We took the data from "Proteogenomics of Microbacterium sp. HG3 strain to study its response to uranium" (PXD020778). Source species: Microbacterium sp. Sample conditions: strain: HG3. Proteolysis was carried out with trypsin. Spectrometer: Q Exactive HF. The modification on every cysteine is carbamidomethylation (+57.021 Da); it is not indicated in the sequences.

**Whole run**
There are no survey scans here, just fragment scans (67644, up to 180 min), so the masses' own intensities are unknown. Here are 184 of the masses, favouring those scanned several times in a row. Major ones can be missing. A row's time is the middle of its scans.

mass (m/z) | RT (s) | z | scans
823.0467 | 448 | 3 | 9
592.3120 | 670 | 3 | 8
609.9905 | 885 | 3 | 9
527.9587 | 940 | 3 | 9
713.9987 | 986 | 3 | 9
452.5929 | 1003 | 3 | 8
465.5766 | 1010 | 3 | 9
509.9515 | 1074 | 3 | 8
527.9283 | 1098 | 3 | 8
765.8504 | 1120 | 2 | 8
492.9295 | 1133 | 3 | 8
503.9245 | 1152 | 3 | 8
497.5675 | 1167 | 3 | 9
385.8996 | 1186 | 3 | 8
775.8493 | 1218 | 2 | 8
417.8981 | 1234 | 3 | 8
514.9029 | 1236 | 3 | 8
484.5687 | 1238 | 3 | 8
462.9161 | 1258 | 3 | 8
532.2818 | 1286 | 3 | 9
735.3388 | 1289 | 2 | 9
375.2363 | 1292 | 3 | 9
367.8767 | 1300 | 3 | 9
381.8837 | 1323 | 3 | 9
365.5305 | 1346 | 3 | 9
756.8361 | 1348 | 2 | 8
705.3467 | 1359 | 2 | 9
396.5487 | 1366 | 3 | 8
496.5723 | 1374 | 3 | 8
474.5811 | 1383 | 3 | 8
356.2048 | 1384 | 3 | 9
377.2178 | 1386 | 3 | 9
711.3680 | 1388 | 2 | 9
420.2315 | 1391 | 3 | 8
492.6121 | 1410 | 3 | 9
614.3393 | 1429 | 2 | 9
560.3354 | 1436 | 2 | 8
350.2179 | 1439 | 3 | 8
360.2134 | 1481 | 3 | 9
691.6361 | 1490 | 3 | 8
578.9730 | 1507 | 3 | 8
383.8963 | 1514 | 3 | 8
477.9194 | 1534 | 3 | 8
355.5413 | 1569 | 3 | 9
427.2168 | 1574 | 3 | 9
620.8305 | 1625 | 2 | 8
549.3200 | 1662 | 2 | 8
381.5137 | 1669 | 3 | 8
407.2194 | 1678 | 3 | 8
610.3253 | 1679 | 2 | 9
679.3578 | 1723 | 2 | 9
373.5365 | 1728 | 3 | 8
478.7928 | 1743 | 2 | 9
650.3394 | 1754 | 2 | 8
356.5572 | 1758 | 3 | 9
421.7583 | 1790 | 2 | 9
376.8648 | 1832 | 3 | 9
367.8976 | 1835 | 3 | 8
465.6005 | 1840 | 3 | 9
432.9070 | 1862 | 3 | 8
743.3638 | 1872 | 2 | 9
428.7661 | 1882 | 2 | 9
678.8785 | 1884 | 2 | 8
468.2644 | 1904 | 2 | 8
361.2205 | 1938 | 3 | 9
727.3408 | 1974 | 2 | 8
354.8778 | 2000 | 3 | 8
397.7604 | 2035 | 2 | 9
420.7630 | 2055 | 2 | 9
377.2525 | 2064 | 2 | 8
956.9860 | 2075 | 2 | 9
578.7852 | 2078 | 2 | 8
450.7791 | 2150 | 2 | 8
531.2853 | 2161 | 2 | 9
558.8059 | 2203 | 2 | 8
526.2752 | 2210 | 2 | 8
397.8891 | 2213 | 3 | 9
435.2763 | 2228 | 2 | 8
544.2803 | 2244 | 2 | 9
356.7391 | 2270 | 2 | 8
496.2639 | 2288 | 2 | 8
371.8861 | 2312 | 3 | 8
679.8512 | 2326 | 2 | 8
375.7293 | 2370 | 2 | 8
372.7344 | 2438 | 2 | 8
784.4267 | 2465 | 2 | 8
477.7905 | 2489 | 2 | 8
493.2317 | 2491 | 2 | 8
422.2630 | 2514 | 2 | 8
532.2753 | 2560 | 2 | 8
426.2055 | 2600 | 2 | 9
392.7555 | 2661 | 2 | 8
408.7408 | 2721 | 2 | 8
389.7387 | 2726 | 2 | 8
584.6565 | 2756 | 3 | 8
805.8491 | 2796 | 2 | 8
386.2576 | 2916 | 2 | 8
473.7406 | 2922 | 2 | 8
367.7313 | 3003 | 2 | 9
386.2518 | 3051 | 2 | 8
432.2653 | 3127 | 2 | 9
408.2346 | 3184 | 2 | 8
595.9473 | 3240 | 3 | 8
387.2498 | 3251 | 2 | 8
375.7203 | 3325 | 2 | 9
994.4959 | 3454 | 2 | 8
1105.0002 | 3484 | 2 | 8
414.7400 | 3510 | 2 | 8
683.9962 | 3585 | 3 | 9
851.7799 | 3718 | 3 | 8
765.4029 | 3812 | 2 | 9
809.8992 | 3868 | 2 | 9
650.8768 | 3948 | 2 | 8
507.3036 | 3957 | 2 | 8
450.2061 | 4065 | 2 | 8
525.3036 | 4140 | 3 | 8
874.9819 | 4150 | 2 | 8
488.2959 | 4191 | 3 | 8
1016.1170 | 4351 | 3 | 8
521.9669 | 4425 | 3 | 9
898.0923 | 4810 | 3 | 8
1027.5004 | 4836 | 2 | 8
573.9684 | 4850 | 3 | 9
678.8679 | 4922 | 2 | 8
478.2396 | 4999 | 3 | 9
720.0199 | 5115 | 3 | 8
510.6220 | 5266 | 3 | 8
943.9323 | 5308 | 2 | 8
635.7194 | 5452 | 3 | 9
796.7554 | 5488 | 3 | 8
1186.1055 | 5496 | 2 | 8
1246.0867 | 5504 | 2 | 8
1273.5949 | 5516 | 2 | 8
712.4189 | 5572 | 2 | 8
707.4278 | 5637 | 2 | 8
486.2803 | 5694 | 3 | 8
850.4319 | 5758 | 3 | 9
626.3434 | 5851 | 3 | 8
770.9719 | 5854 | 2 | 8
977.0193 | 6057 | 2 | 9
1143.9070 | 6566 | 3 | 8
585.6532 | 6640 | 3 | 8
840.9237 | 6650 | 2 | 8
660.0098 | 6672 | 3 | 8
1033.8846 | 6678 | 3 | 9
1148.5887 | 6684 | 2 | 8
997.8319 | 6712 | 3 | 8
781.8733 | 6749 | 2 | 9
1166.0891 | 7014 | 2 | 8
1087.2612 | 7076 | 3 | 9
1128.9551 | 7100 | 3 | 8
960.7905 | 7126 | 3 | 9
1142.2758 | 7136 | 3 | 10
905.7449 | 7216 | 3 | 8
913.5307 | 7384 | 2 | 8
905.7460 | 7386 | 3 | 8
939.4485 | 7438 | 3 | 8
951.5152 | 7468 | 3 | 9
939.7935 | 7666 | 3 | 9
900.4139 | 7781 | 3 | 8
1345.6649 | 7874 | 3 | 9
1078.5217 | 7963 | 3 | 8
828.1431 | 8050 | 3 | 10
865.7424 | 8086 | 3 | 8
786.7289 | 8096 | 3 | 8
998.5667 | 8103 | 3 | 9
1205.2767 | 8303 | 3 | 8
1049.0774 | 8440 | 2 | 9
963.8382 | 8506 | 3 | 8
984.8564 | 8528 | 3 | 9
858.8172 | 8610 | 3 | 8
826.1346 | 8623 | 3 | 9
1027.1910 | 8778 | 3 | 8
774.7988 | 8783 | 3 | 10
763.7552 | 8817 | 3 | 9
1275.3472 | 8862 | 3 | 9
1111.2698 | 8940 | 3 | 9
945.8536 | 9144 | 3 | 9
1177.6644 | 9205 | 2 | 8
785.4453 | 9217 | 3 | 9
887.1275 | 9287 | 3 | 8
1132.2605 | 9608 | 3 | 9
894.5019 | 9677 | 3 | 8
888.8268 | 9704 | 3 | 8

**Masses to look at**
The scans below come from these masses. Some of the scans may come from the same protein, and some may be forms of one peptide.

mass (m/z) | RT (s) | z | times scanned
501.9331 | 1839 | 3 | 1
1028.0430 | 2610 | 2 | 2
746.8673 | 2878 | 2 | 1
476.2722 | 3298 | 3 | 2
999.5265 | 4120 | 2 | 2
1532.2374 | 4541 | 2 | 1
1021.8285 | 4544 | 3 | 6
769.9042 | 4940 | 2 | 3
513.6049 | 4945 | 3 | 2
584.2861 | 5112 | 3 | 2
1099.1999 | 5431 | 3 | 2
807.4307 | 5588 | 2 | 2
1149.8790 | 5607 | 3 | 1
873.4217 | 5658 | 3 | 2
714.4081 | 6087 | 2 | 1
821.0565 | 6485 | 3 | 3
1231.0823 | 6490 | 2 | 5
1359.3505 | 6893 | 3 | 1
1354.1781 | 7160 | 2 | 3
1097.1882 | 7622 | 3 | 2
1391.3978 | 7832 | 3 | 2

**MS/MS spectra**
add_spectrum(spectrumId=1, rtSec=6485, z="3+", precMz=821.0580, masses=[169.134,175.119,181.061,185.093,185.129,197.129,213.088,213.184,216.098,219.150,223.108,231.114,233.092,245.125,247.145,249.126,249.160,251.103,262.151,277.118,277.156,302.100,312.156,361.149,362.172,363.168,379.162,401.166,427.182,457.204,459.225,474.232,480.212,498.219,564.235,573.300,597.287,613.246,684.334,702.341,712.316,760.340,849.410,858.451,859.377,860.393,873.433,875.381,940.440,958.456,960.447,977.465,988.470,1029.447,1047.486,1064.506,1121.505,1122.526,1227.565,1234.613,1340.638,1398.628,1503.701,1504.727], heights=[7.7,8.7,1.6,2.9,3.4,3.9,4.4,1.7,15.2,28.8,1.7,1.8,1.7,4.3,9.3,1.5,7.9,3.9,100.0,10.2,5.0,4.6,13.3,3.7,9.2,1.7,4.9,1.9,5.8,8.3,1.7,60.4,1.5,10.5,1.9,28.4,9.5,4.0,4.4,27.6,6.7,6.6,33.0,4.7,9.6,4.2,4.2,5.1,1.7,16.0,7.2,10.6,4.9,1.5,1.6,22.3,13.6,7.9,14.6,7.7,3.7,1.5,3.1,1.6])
Proposed peptide: FVDPVDGEVYLYSQFEVPDSR - 99%
Protein: Aminopeptidase N (MLI01_08370, A0A4Y4B5H3, Microbacterium maritypicum)
Ion assignments: 175.119 y1 | 262.151 y2 | 474.232 y4 | 573.300 y5 | 702.341 y6 | 849.410 y7 | 977.465 y8 | 1064.506 y9 | 1227.565 y10 | 1340.638 y11 | 1503.701 y12 | 247.145 b2 | 362.172 b3 | 459.225 b4 | 859.377 b8 | 958.456 b9 | 1121.505 b10 | 1234.613 b11 | 245.125 y2-NH3 | 457.204 y4-NH3 | 684.334 y6-H2O | 960.447 y8-NH3 | 1047.486 y9-NH3 | 940.440 b9-H2O | 219.150 a2 | 169.134 int(PV-CO) | 185.093 int(DP-CO) | 197.129 int(PV) | 213.088 int(DP) | 216.098 int(SQ) | 223.108 int(YS-CO) | 233.092 int(YS-H2O) | 249.126 int(FE-CO) | 249.160 int(YL-CO) | 251.103 int(YS) | 277.118 int(FE) | 277.156 int(YL) | 302.100 int(DGE) | 312.156 int(VDP) | 361.149 int(YSQ-H2O) | 363.168 int(SQF) | 379.162 int(YSQ) | 401.166 int(VDGE) | 427.182 int(DPVD) | 498.219 int(PVDGE) | 597.287 int(PVDGEV)

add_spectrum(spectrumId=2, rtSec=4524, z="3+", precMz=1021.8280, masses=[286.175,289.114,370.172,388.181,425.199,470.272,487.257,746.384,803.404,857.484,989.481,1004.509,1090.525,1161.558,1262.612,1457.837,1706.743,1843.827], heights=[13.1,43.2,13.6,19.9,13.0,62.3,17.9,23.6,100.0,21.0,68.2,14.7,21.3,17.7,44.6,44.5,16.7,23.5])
Proposed peptide: VVSNSPTPEPIVHDDDVTATWGFEPTPR - 90%
Protein: Aminopeptidase N (MLI01_08370, A0A4Y4B5H3, Microbacterium maritypicum)
Ion assignments: 470.272 y4 | 746.384 y6 | 803.404 y7 | 989.481 y8 | 1090.525 y9 | 1161.558 y10 | 1262.612 y11 | 1706.743 y15 | 1843.827 y16 | 286.175 b3 | 487.257 b5 | 289.114 int(SNS) | 388.181 int(VSNS) | 425.199 int(PTPE)

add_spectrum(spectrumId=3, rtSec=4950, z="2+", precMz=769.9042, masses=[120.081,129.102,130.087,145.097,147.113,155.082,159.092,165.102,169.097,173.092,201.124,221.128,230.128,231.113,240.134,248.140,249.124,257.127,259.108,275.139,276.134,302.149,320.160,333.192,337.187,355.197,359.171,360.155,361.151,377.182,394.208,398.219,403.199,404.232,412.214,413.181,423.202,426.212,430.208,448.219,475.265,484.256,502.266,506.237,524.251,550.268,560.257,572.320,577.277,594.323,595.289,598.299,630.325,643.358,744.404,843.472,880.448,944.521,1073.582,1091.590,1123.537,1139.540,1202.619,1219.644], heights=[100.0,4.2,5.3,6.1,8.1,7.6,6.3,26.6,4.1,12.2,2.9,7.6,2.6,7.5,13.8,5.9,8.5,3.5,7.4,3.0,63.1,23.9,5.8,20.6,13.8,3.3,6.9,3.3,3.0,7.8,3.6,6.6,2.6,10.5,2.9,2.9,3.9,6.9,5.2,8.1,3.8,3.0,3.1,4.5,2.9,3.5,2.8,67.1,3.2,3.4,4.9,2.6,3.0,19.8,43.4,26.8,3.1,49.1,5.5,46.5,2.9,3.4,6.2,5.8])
Proposed peptide: ATFQFTVTAPAAWK - 99%
Protein: Aminopeptidase N (MLI01_08370, A0A4Y4B5H3, Microbacterium maritypicum)
Ion assignments: 147.113 y1 | 333.192 y2 | 404.232 y3 | 475.265 y4 | 572.320 y5 | 643.358 y6 | 744.404 y7 | 843.472 y8 | 944.521 y9 | 1091.590 y10 | 1219.644 y11 | 173.092 b2 | 320.160 b3 | 448.219 b4 | 595.289 b5 | 129.102 y1-H2O | 130.087 y1-NH3 | 1073.582 y10-H2O | 1202.619 y11-NH3 | 155.082 b2-H2O | 302.149 b3-H2O | 430.208 b4-H2O | 577.277 b5-H2O | 145.097 a2 | 169.097 int(AP) | 201.124 int(TV) | 221.128 int(TF-CO) | 231.113 int(TF-H2O) | 240.134 int(APA) | 248.140 int(FQ-CO) | 249.124 int(TF) | 276.134 int(FQ) | 359.171 int(TFQ-H2O) | 377.182 int(TFQ) | 423.202 int(FQF) | 426.212 int(PAAW) | 524.251 int(TFQF) | 120.081 imm(F) | 159.092 imm(W)

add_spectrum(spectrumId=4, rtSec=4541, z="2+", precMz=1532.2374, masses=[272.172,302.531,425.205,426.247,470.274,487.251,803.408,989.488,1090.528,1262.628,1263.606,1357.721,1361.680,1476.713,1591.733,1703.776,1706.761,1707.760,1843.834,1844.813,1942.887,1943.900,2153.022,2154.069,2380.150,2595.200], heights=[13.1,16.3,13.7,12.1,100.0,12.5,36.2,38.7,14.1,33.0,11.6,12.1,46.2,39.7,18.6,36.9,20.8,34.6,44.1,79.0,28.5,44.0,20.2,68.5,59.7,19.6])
The same neutral mass as scan 2, in a different charge state and at about the same time. The peaks in common include scan 2's b5, y4, y7, y8, y9, y11, y15 and y16.
Proposed peptide: VVSNSPTPEPIVHDDDVTATWGFEPTPR - 85%; alternatively VVSNSPTPEPIVHDDDSIATWGFEPTPR - 10%
Different peptides fit this precursor.
Protein: Aminopeptidase N (MLI01_08370, A0A4Y4B5H3, Microbacterium maritypicum)
Ion assignments for the first candidate: 272.172 y2 | 470.274 y4 | 803.408 y7 | 989.488 y8 | 1090.528 y9 | 1262.628 y11 | 1361.680 y12 | 1476.713 y13 | 1591.733 y14 | 1706.761 y15 | 1843.834 y16 | 1942.887 y17 | 2153.022 y19 | 487.251 b5 | 1357.721 b13 | 425.205 int(PTPE) | 1707.760 y15 isotope | 1943.900 y17 isotope

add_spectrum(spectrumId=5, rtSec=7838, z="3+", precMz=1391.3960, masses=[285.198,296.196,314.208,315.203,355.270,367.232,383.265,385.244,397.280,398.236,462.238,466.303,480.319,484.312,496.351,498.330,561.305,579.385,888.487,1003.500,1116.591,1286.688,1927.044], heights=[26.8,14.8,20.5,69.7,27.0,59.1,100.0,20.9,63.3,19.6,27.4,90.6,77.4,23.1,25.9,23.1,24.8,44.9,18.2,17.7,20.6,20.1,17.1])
Proposed peptide: VLAVLTPEDFGEQNVQAFGLDKGENIVAVIDVLDVM[Oxidation]PAK via the M+2 peak - 65%; alternatively VLAVLTPEDFGEQN[Deamidated]VQAFGLDKGENIVAVIDVLDVM[Oxidation]PAK via the M+1 peak - 10%; alternatively VLAVLTPEDFGEQNVQAFGLDKGEN[Deamidated]IVAVIDVLDVM[Oxidation]PAK via the M+1 peak - 5%
Deamidation and a 13C precursor both add about 1 Da.
Ion assignments for the first candidate: 315.203 y3 | 462.238 y4 | 561.305 y5 | 888.487 y8 | 1003.500 y9 | 1116.591 y10 | 1286.688 y12 | 1927.044 y18 | 383.265 b4 | 496.351 b5 | 398.236 y4-CH4SO | 579.385 b6-H2O | 355.270 a4 | 296.196 int(VLT-H2O) | 314.208 int(VLT) | 385.244 int(AVLT) | 397.280 int(LAVL)

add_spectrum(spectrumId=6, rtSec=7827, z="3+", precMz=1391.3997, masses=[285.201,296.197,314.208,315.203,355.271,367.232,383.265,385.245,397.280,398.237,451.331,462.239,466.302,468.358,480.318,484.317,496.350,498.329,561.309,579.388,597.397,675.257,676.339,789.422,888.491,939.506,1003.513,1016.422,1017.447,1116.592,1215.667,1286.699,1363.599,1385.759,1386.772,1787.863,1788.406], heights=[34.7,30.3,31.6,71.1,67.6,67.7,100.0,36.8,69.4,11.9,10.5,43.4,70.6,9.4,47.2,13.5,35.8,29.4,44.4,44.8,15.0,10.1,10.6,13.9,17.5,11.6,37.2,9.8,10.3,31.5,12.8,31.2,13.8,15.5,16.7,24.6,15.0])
Proposed peptide: VLAVLTPEDFGEQNVQAFGLDKGENIVAVIDVLDVM[Oxidation]PAK via the M+2 peak - 60%; alternatively VLAVLTPEDFGEQN[Deamidated]VQAFGLDKGENIVAVIDVLDVM[Oxidation]PAK via the M+1 peak - 10%; alternatively VLAVLTPEDFGEQNVQAFGLDKGEN[Deamidated]IVAVIDVLDVM[Oxidation]PAK via the M+1 peak - 10%
Deamidation and a 13C precursor both add about 1 Da.
Ion assignments for the first candidate: 315.203 y3 | 462.239 y4 | 561.309 y5 | 676.339 y6 | 789.422 y7 | 888.491 y8 | 1003.513 y9 | 1116.592 y10 | 1215.667 y11 | 1286.699 y12 | 1385.759 y13 | 383.265 b4 | 496.350 b5 | 597.397 b6 | 398.237 y4-CH4SO | 579.388 b6-H2O | 355.271 a4 | 468.358 a5 | 296.197 int(VLT-H2O) | 314.208 int(VLT) | 385.245 int(AVLT) | 397.280 int(LAVL) | 1386.772 y13 isotope

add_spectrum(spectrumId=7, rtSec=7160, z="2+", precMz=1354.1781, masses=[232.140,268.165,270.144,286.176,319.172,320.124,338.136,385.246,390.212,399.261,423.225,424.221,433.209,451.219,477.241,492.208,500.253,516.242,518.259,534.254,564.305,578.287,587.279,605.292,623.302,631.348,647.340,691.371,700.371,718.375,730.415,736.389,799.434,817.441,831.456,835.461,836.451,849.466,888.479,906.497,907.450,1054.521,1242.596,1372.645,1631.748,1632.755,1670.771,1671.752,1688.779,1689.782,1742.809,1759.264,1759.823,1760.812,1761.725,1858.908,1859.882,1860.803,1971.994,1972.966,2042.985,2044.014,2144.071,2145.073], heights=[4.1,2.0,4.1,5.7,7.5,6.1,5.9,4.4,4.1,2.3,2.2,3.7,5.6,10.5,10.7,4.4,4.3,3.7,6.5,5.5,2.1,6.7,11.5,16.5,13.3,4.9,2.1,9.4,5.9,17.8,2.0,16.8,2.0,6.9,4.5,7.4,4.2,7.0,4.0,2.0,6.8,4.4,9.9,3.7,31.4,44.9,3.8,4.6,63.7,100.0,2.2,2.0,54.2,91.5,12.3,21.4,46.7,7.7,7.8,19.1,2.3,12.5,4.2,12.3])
Proposed peptide: ISSYITALVAGPYESTFSELTSASGR - 99%
Protein: Aminopeptidase N (MLI01_08370, A0A4Y4B5H3, Microbacterium maritypicum)
Ion assignments: 232.140 y2 | 319.172 y3 | 390.212 y4 | 477.241 y5 | 578.287 y6 | 691.371 y7 | 907.450 y9 | 1054.521 y10 | 1242.596 y12 | 1631.748 y15 | 1688.779 y16 | 1759.823 y17 | 1858.908 y18 | 1971.994 y19 | 2042.985 y20 | 2144.071 y21 | 451.219 b4 | 564.305 b5 | 736.389 b7 | 849.466 b8 | 1670.771 y16-H2O | 1671.752 y16-NH3 | 1742.809 y17-NH3 | 270.144 b3-H2O | 433.209 b4-H2O | 647.340 b6-H2O | 718.375 b7-H2O | 831.456 b8-H2O | 423.225 a4 | 268.165 int(ITA-H2O) | 286.176 int(ITA) | 320.124 int(SSY-H2O) | 338.136 int(SSY) | 385.246 int(TALV) | 399.261 int(ITAL) | 1632.755 y15 isotope | 1689.782 y16 isotope | 1760.812 y17 isotope

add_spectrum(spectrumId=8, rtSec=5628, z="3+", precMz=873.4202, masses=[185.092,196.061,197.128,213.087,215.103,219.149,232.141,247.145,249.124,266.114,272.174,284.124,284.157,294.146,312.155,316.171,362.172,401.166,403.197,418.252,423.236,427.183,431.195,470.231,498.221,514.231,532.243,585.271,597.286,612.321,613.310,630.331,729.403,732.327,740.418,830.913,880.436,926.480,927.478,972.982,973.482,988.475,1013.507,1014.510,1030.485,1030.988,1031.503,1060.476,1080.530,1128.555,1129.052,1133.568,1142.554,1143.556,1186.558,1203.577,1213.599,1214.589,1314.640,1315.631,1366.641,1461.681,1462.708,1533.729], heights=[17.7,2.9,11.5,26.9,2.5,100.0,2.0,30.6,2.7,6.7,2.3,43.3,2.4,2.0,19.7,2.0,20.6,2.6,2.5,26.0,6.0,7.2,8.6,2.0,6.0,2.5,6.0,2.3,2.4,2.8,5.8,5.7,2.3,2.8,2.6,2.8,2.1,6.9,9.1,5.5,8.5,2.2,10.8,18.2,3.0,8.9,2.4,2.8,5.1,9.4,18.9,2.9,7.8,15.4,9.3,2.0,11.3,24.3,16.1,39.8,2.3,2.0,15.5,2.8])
Proposed peptide: FVDPVDGEVYLYSQ[Deamidated]FEVPDSRR - 25%
Protein: Aminopeptidase N (MLI01_08370, A0A4Y4B5H3, Microbacterium maritypicum), if the peptide is right
Ion assignments: 418.252 y3 | 630.331 y5 | 729.403 y6 | 830.913 y13++ | 880.436 y14++ | 973.482 y16++ | 1030.988 y17++ | 1080.530 y18++ | 1129.052 y19++ | 1186.558 y20++ | 247.145 b2 | 362.172 b3 | 612.321 y5-H2O | 613.310 y5-NH3 | 988.475 y8-NH3 | 1203.577 y10-H2O | 1366.641 y11-H2O | 219.149 a2 | 312.155 int(VDP) | 401.166 int(VDGE) | 427.183 int(DPVD) | 498.221 int(PVDGE) | 597.286 int(PVDGEV)

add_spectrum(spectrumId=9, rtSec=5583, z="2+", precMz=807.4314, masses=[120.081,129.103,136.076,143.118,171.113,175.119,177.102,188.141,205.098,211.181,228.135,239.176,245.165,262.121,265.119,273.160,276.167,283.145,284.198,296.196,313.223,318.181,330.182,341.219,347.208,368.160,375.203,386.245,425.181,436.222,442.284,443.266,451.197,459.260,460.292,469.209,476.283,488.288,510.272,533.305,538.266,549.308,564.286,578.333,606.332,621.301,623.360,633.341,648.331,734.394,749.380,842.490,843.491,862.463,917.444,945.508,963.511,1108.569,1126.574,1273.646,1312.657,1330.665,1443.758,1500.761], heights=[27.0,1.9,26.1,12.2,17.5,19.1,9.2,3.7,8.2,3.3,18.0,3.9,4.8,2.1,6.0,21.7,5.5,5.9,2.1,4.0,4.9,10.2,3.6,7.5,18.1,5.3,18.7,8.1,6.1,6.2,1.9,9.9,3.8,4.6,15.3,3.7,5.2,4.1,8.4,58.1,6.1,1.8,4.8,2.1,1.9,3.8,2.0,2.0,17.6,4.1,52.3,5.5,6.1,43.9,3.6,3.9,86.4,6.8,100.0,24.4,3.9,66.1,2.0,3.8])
Proposed peptide: LGIGFYTLTDGSLTR - 99%
Protein: Aminopeptidase N (MLI01_08370, A0A4Y4B5H3, Microbacterium maritypicum)
Ion assignments: 175.119 y1 | 276.167 y2 | 476.283 y4 | 533.305 y5 | 648.331 y6 | 749.380 y7 | 862.463 y8 | 963.511 y9 | 1126.574 y10 | 1273.646 y11 | 1330.665 y12 | 1443.758 y13 | 1500.761 y14 | 171.113 b2 | 284.198 b3 | 341.219 b4 | 488.288 b5 | 459.260 y4-NH3 | 945.508 y9-H2O | 1108.569 y10-H2O | 1312.657 y12-H2O | 633.341 b6-H2O | 734.394 b7-H2O | 143.118 a2 | 313.223 a4 | 460.292 a5 | 177.102 int(GF-CO) | 205.098 int(GF) | 228.135 int(GIG) | 265.119 int(YT) | 318.181 int(IGF) | 368.160 int(GFY) | 375.203 int(GIGF) | 469.209 int(GFYT) | 120.081 imm(F) | 136.076 imm(Y)

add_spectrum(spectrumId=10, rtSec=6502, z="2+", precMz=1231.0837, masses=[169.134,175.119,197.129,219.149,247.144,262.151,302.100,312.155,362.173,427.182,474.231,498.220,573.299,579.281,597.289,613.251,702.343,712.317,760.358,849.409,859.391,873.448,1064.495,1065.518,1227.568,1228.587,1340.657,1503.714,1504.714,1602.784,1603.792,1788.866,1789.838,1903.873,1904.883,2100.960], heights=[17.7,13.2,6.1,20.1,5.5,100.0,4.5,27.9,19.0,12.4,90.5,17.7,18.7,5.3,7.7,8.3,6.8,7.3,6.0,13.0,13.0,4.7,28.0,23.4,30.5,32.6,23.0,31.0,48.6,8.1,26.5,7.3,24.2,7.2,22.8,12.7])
Same neutral mass as scan 1, in a different charge state and at about the same time. The peaks in common include that scan's y4, y5, y6, y7, y9, y10, y11 and y12.
Proposed peptide: FVDPVDGEVYLYSQFEVPDSR - 99%
Protein: Aminopeptidase N (MLI01_08370, A0A4Y4B5H3, Microbacterium maritypicum)
Ion assignments: 175.119 y1 | 262.151 y2 | 474.231 y4 | 573.299 y5 | 702.343 y6 | 849.409 y7 | 1064.495 y9 | 1227.568 y10 | 1340.657 y11 | 1503.714 y12 | 1602.784 y13 | 1903.873 y16 | 247.144 b2 | 362.173 b3 | 859.391 b8 | 219.149 a2 | 169.134 int(PV-CO) | 197.129 int(PV) | 302.100 int(DGE) | 312.155 int(VDP) | 427.182 int(DPVD) | 498.220 int(PVDGE) | 597.289 int(PVDGEV) | 1504.714 y12 isotope

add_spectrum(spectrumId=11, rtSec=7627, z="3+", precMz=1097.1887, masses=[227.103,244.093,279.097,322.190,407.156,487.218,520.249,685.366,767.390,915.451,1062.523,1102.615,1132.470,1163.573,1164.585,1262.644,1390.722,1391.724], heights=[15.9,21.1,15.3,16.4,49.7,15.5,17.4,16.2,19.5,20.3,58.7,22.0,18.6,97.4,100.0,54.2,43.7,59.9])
Proposed peptide: YDQLFVPEFNAGAMENAGAVTFTETYVFR via the M+2 peak - 85%
Protein: Aminopeptidase N (MLI01_08370, A0A4Y4B5H3, Microbacterium maritypicum)
Ion assignments: 322.190 y2 | 685.366 y5 | 915.451 y7 | 1062.523 y8 | 1163.573 y9 | 1262.644 y10 | 279.097 b2 | 407.156 b3 | 227.103 int(PE) | 244.093 int(DQ) | 1164.585 y9 isotope

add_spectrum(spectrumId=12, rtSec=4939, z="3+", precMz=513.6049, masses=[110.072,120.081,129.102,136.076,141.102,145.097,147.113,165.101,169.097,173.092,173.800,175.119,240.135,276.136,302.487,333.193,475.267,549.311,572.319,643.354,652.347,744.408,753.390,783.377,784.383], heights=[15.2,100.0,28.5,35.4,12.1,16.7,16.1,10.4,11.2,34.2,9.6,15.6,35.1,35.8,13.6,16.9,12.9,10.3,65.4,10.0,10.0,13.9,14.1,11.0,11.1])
Same neutral mass as scan 3, in a different charge state and at about the same time. Recurring here: scan 3's b2, y1, y2, y4, y5, y6 and y7.
Proposed peptide: ATFQFTVTAPAAWK - 99%
Protein: Aminopeptidase N (MLI01_08370, A0A4Y4B5H3, Microbacterium maritypicum)
Ion assignments: 147.113 y1 | 333.193 y2 | 475.267 y4 | 572.319 y5 | 643.354 y6 | 744.408 y7 | 173.092 b2 | 129.102 y1-H2O | 145.097 a2 | 141.102 int(AP-CO) | 169.097 int(AP) | 240.135 int(APA) | 276.136 int(FQ) | 120.081 imm(F)

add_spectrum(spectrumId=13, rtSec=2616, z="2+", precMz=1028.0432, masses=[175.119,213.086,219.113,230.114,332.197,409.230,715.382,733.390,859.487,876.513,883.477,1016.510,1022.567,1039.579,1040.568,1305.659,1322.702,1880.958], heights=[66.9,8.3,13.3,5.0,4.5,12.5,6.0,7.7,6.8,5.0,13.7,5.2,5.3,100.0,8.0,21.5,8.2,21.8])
Proposed peptide: FAITQTAPADYPTIRPHR - 90%
Protein: Aminopeptidase N (MLI01_08370, A0A4Y4B5H3, Microbacterium maritypicum)
Ion assignments: 175.119 y1 | 409.230 y3 | 876.513 y7 | 1039.579 y8 | 1322.702 y11 | 219.113 b2 | 332.197 b3 | 733.390 b7 | 1016.510 b10 | 1880.958 b17 | 859.487 y7-NH3 | 1305.659 y11-NH3 | 715.382 b7-H2O | 883.477 b9-H2O | 230.114 int(TQ)

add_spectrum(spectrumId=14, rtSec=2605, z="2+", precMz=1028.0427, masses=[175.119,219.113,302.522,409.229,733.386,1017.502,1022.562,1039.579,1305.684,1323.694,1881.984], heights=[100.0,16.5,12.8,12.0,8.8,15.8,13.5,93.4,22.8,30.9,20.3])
Same precursor as scan 13 and at about the same time. Recurring here: scan 13's b2, b7, y1, y3 and y8.
Proposed peptide: FAITQTAPADYPTIRPHR - 90%
Protein: Aminopeptidase N (MLI01_08370, A0A4Y4B5H3, Microbacterium maritypicum)
Ion assignments: 175.119 y1 | 409.229 y3 | 1039.579 y8 | 219.113 b2 | 733.386 b7

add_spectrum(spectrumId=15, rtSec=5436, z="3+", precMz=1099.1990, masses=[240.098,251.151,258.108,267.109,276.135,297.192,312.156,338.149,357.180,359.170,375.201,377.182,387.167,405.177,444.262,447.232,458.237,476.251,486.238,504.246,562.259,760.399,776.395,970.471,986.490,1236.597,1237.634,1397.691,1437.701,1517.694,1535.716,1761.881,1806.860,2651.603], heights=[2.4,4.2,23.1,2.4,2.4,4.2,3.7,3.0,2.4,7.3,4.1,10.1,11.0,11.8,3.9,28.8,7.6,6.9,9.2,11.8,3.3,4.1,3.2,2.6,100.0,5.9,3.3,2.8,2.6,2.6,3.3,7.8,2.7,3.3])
Proposed peptide: EGAFVLEDDDPAKFPLDAEHLPEVVDNGTR - 90%
Ion assignments: 447.232 y4 | 562.259 y5 | 760.399 y7 | 986.490 y9 | 1761.881 y16 | 258.108 b3 | 405.177 b4 | 504.246 b5 | 1437.701 y26-NH3++ | 240.098 b3-H2O | 387.167 b4-H2O | 486.238 b5-H2O | 1517.694 b14-NH3 | 377.182 a4 | 476.251 a5 | 251.151 int(HL) | 267.109 int(EH) | 276.135 int(GAF) | 297.192 int(PAK) | 338.149 int(AEH) | 375.201 int(GAFV) | 444.262 int(PAKF)

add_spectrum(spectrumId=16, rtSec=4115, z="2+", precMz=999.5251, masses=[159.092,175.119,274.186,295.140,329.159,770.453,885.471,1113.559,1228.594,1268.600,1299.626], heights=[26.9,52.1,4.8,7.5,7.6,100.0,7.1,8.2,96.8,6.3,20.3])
Proposed peptide: AAWASLIERDDAPNTIVR - 90%
Protein: Aminopeptidase N (MLI01_08370, A0A4Y4B5H3, Microbacterium maritypicum)
Ion assignments: 175.119 y1 | 274.186 y2 | 770.453 y7 | 885.471 y8 | 329.159 b3 | 1113.559 b10 | 1228.594 b11 | 1299.626 b12 | 1268.600 y11-NH3 | 159.092 imm(W)

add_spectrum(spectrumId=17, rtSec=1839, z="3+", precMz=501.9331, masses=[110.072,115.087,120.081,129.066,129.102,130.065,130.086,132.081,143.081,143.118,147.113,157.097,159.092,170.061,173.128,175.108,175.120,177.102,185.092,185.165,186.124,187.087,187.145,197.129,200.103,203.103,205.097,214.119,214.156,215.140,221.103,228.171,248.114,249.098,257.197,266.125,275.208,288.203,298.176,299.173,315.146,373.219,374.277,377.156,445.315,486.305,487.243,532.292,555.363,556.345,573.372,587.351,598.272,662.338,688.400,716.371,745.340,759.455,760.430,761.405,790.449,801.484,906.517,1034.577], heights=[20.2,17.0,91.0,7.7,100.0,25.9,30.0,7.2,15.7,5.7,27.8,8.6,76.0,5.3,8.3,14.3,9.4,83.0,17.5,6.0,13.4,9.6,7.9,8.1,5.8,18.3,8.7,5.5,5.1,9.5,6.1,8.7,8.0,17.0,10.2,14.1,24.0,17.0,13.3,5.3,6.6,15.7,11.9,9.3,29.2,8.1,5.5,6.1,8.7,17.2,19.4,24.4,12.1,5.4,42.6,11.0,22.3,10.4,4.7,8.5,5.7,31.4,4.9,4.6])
Proposed peptide: GFQHQFWQAVKK - 99%
Protein: ABC transporter substrate-binding protein (NMQ05_16040, A0ACD4B5K0, Microbacterium maritypicum)
Ion assignments: 147.113 y1 | 275.208 y2 | 374.277 y3 | 445.315 y4 | 573.372 y5 | 759.455 y6 | 906.517 y7 | 1034.577 y8 | 205.097 b2 | 598.272 b5 | 745.340 b6 | 129.102 y1-H2O | 130.086 y1-NH3 | 257.197 y2-H2O | 556.345 y5-NH3 | 187.087 b2-H2O | 315.146 b3-H2O | 177.102 a2 | 200.103 int(QA) | 228.171 int(VK) | 266.125 int(QH) | 299.173 int(QAV) | 110.072 imm(H) | 120.081 imm(F) | 159.092 imm(W)

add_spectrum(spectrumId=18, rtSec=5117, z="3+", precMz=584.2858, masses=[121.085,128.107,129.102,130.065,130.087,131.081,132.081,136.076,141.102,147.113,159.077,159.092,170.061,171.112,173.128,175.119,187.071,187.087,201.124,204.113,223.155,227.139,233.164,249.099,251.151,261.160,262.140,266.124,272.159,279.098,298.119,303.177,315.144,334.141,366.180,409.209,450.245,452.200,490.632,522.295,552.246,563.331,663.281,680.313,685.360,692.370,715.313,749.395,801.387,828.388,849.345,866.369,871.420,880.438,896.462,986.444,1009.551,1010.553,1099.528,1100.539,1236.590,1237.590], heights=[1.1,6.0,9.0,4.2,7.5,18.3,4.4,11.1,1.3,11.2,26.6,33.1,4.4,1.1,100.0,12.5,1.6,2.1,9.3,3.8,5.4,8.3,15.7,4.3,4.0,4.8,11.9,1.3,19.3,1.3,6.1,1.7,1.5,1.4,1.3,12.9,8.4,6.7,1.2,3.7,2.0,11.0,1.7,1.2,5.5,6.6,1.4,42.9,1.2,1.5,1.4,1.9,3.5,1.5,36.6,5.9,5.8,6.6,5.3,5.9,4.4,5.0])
Proposed peptide: SLWQHLDADYIFDK - 99%
Protein: Aminopeptidase N (MLI01_08370, A0A4Y4B5H3, Microbacterium maritypicum)
Ion assignments: 147.113 y1 | 262.140 y2 | 409.209 y3 | 522.295 y4 | 685.360 y5 | 871.420 y7 | 986.444 y8 | 1099.528 y9 | 1236.590 y10 | 201.124 b2 | 880.438 b7 | 129.102 y1-H2O | 130.087 y1-NH3 | 173.128 a2 | 187.071 int(DA) | 223.155 int(HL-CO) | 233.164 int(IF-CO) | 251.151 int(HL) | 261.160 int(IF) | 266.124 int(QH) | 279.098 int(DY) | 315.144 int(WQ) | 366.180 int(HLD) | 136.076 imm(Y) | 159.092 imm(W) | 1100.539 y9 isotope | 1237.590 y10 isotope
Probable second peptide in the scan: SALFGELFQR/2 at m/z 584.31, with 159.077 b2 | 175.119 y1 | 272.159 b3 | 303.177 y2 | 450.245 y3 | 563.331 y4 | 692.370 y5 | 749.395 y6 | 896.462 y7 | 1009.551 y8

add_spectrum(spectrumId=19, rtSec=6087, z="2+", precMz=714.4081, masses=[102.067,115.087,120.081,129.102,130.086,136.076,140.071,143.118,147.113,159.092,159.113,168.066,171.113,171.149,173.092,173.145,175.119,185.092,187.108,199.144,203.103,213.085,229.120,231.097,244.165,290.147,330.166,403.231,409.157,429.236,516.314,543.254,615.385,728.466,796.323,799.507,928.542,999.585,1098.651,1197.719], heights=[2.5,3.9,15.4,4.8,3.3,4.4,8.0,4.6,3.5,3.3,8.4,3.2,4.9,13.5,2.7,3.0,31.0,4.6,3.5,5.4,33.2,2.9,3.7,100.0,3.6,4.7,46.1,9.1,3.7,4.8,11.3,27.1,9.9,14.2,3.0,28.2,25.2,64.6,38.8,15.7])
Proposed peptide: TEVVAEALVLLDR - 99%
Ion assignments: 175.119 y1 | 290.147 y2 | 403.231 y3 | 516.314 y4 | 615.385 y5 | 728.466 y6 | 799.507 y7 | 928.542 y8 | 999.585 y9 | 1098.651 y10 | 1197.719 y11 | 231.097 b2 | 330.166 b3 | 429.236 b4 | 213.085 b2-H2O | 203.103 a2 | 143.118 int(VA-CO) | 171.113 int(VA) | 171.149 int(VV-CO) | 199.144 int(VV) | 229.120 int(EV)

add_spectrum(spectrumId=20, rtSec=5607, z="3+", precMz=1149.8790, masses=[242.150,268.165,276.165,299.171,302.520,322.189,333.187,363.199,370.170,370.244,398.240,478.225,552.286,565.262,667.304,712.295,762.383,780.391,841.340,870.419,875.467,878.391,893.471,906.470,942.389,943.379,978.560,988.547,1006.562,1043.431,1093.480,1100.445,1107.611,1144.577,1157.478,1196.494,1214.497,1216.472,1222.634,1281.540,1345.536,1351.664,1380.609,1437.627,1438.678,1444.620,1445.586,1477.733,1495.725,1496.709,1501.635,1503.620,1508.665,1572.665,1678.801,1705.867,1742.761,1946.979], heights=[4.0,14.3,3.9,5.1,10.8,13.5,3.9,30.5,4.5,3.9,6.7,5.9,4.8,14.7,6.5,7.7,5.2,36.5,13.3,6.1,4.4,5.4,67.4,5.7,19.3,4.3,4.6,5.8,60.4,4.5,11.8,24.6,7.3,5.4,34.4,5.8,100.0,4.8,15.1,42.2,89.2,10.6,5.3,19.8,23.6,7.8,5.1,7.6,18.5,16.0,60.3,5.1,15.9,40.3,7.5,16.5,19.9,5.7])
Proposed peptide: ALHTEDLLITDESGPIGLAGVMGGGTTEM[Oxidation]SDSTR - 99%
Ion assignments: 276.165 y2 | 363.199 y3 | 478.225 y4 | 565.262 y5 | 712.295 y6 | 841.340 y7 | 942.389 y8 | 1043.431 y9 | 1100.445 y10 | 1157.478 y11 | 1214.497 y12 | 1345.536 y13 | 1444.620 y14 | 1501.635 y15 | 1572.665 y16 | 1742.761 y18 | 322.189 b3 | 552.286 b5 | 667.304 b6 | 780.391 b7 | 893.471 b8 | 1006.562 b9 | 1107.611 b10 | 1222.634 b11 | 1351.664 b12 | 1495.725 b14 | 1705.867 b16 | 1946.979 b19 | 878.391 y8-CH4SO | 1093.480 y11-CH4SO | 1196.494 y12-H2O | 1281.540 y13-CH4SO | 1380.609 y14-CH4SO | 1437.627 y15-CH4SO | 1508.665 y16-CH4SO | 762.383 b7-H2O | 875.467 b8-H2O | 988.547 b9-H2O | 1477.733 b14-H2O | 978.560 a9 | 242.150 int(GLA) | 268.165 int(GPI) | 299.171 int(GLAG)

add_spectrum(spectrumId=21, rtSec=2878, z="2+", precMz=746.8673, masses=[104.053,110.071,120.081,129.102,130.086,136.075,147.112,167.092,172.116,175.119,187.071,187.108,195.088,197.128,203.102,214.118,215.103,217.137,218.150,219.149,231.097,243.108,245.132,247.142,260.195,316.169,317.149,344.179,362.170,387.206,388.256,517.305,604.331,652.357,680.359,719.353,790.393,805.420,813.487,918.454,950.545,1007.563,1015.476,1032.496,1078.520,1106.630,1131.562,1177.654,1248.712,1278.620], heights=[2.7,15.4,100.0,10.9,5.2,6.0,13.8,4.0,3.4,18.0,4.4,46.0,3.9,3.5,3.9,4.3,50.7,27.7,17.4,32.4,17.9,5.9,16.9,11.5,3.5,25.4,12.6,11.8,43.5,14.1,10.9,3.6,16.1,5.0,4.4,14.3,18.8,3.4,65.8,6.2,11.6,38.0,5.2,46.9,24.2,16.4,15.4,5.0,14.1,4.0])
Proposed peptide: DVFVNQADSEGIAK - 99%
Ion assignments: 147.112 y1 | 218.150 y2 | 388.256 y4 | 604.331 y6 | 719.353 y7 | 790.393 y8 | 918.454 y9 | 1032.496 y10 | 1131.562 y11 | 1278.620 y12 | 215.103 b2 | 362.170 b3 | 129.102 y1-H2O | 130.086 y1-NH3 | 1015.476 y10-NH3 | 187.108 a2 | 187.071 int(AD) | 214.118 int(VN) | 219.149 int(VF-CO) | 243.108 int(NQ) | 247.142 int(VF) | 120.081 imm(F)
Probable second peptide in the scan: MLAAVGHPVTELVR/2 at m/z 746.92, with 175.119 y1 | 245.132 b2 | 316.169 b3 | 387.206 b4 | 680.359 b7 | 813.487 y7 | 950.545 y8 | 1007.563 y9 | 1106.630 y10 | 1248.712 y12

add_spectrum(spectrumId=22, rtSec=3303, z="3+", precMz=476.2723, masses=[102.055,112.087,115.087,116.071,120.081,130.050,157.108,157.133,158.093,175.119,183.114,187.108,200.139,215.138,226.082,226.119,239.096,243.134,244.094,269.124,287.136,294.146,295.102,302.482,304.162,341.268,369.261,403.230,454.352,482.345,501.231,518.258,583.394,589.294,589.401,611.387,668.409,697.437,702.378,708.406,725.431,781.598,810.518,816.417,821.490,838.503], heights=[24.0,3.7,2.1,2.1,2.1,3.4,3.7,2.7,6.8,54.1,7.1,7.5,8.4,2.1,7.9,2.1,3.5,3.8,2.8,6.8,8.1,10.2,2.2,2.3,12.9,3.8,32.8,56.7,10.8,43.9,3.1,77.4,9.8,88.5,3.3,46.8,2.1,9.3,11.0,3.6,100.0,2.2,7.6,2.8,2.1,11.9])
Proposed peptide: RLVLENLADVER - 99%
Protein: Aminopeptidase N (MLI01_08370, A0A4Y4B5H3, Microbacterium maritypicum)
Ion assignments: 175.119 y1 | 304.162 y2 | 403.230 y3 | 518.258 y4 | 589.294 y5 | 702.378 y6 | 816.417 y7 | 369.261 b3 | 482.345 b4 | 611.387 b5 | 725.431 b6 | 157.108 y1-H2O | 158.093 y1-NH3 | 287.136 y2-NH3 | 501.231 y4-NH3 | 708.406 b6-NH3 | 821.490 b7-NH3 | 341.268 a3 | 454.352 a4 | 583.394 a5 | 697.437 a6 | 215.138 int(LE-CO) | 226.082 int(EN-H2O) | 243.134 int(LE) | 244.094 int(EN) | 102.055 imm(E) | 112.087 imm(R-NH3)

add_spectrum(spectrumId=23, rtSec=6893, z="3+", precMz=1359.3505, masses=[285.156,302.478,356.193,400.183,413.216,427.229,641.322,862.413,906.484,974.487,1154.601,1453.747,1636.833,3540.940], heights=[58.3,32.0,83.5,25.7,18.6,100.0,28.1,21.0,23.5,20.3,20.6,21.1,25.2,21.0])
Proposed peptide: LQNAVDYGLTAGIHSLDSDEVATWLDRVEAGNLYVNR via the M+1 peak - 60%
Ion assignments: 906.484 y8 | 356.193 b3 | 427.229 b4 | 641.322 b6 | 974.487 b9 | 1453.747 b14 | 1636.833 b16-NH3 | 285.156 int(NAV) | 400.183 int(NAVD) | 413.216 int(QNAV)

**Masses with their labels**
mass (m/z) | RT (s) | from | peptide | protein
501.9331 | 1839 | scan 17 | GFQHQFWQAVKK | ABC transporter substrate-binding protein (A0ACD4B5K0)
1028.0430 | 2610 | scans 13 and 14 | FAITQTAPADYPTIRPHR | Aminopeptidase N (A0A4Y4B5H3)
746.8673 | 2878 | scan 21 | DVFVNQADSEGIAK | -
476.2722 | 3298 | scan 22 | RLVLENLADVER | Aminopeptidase N (A0A4Y4B5H3)
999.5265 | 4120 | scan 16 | AAWASLIERDDAPNTIVR | Aminopeptidase N (A0A4Y4B5H3)
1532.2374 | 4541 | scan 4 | VVSNSPTPEPIVHDDDVTATWGFEPTPR | Aminopeptidase N (A0A4Y4B5H3)
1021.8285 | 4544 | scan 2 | VVSNSPTPEPIVHDDDVTATWGFEPTPR | Aminopeptidase N (A0A4Y4B5H3)
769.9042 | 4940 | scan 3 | ATFQFTVTAPAAWK | Aminopeptidase N (A0A4Y4B5H3)
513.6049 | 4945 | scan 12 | ATFQFTVTAPAAWK | Aminopeptidase N (A0A4Y4B5H3)
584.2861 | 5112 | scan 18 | SLWQHLDADYIFDK | Aminopeptidase N (A0A4Y4B5H3)
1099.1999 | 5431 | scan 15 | EGAFVLEDDDPAKFPLDAEHLPEVVDNGTR | -
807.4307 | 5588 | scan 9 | LGIGFYTLTDGSLTR | Aminopeptidase N (A0A4Y4B5H3)
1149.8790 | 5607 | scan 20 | ALHTEDLLITDESGPIGLAGVMGGGTTEM[Oxidation]SDSTR | -
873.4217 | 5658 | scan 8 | FVDPVDGEVYLYSQ[Deamidated]FEVPDSRR (only a guess) | Aminopeptidase N (A0A4Y4B5H3), if the peptide is right
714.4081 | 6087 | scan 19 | TEVVAEALVLLDR | -
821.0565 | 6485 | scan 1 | FVDPVDGEVYLYSQFEVPDSR | Aminopeptidase N (A0A4Y4B5H3)
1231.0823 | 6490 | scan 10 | FVDPVDGEVYLYSQFEVPDSR | Aminopeptidase N (A0A4Y4B5H3)
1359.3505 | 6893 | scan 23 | LQNAVDYGLTAGIHSLDSDEVATWLDRVEAGNLYVNR via the M+1 peak (uncertain) | -
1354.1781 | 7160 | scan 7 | ISSYITALVAGPYESTFSELTSASGR | Aminopeptidase N (A0A4Y4B5H3)
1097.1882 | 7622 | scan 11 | YDQLFVPEFNAGAMENAGAVTFTETYVFR via the M+2 peak | Aminopeptidase N (A0A4Y4B5H3)
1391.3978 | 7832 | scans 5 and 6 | VLAVLTPEDFGEQNVQAFGLDKGENIVAVIDVLDVM[Oxidation]PAK via the M+2 peak (uncertain) | -

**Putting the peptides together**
- Scans 1, 2, 3, 4, 7, 9, 10, 11, 12, 13, 14, 16, 18 and 22: 10 peptides of Aminopeptidase N (MLI01_08370, A0A4Y4B5H3, Microbacterium maritypicum). These scans cover residues 111-131, 144-211, 222-235, 256-284, 470-502, 736-753 and 828-839 of its 850 residues. Scan 8 may belong here too.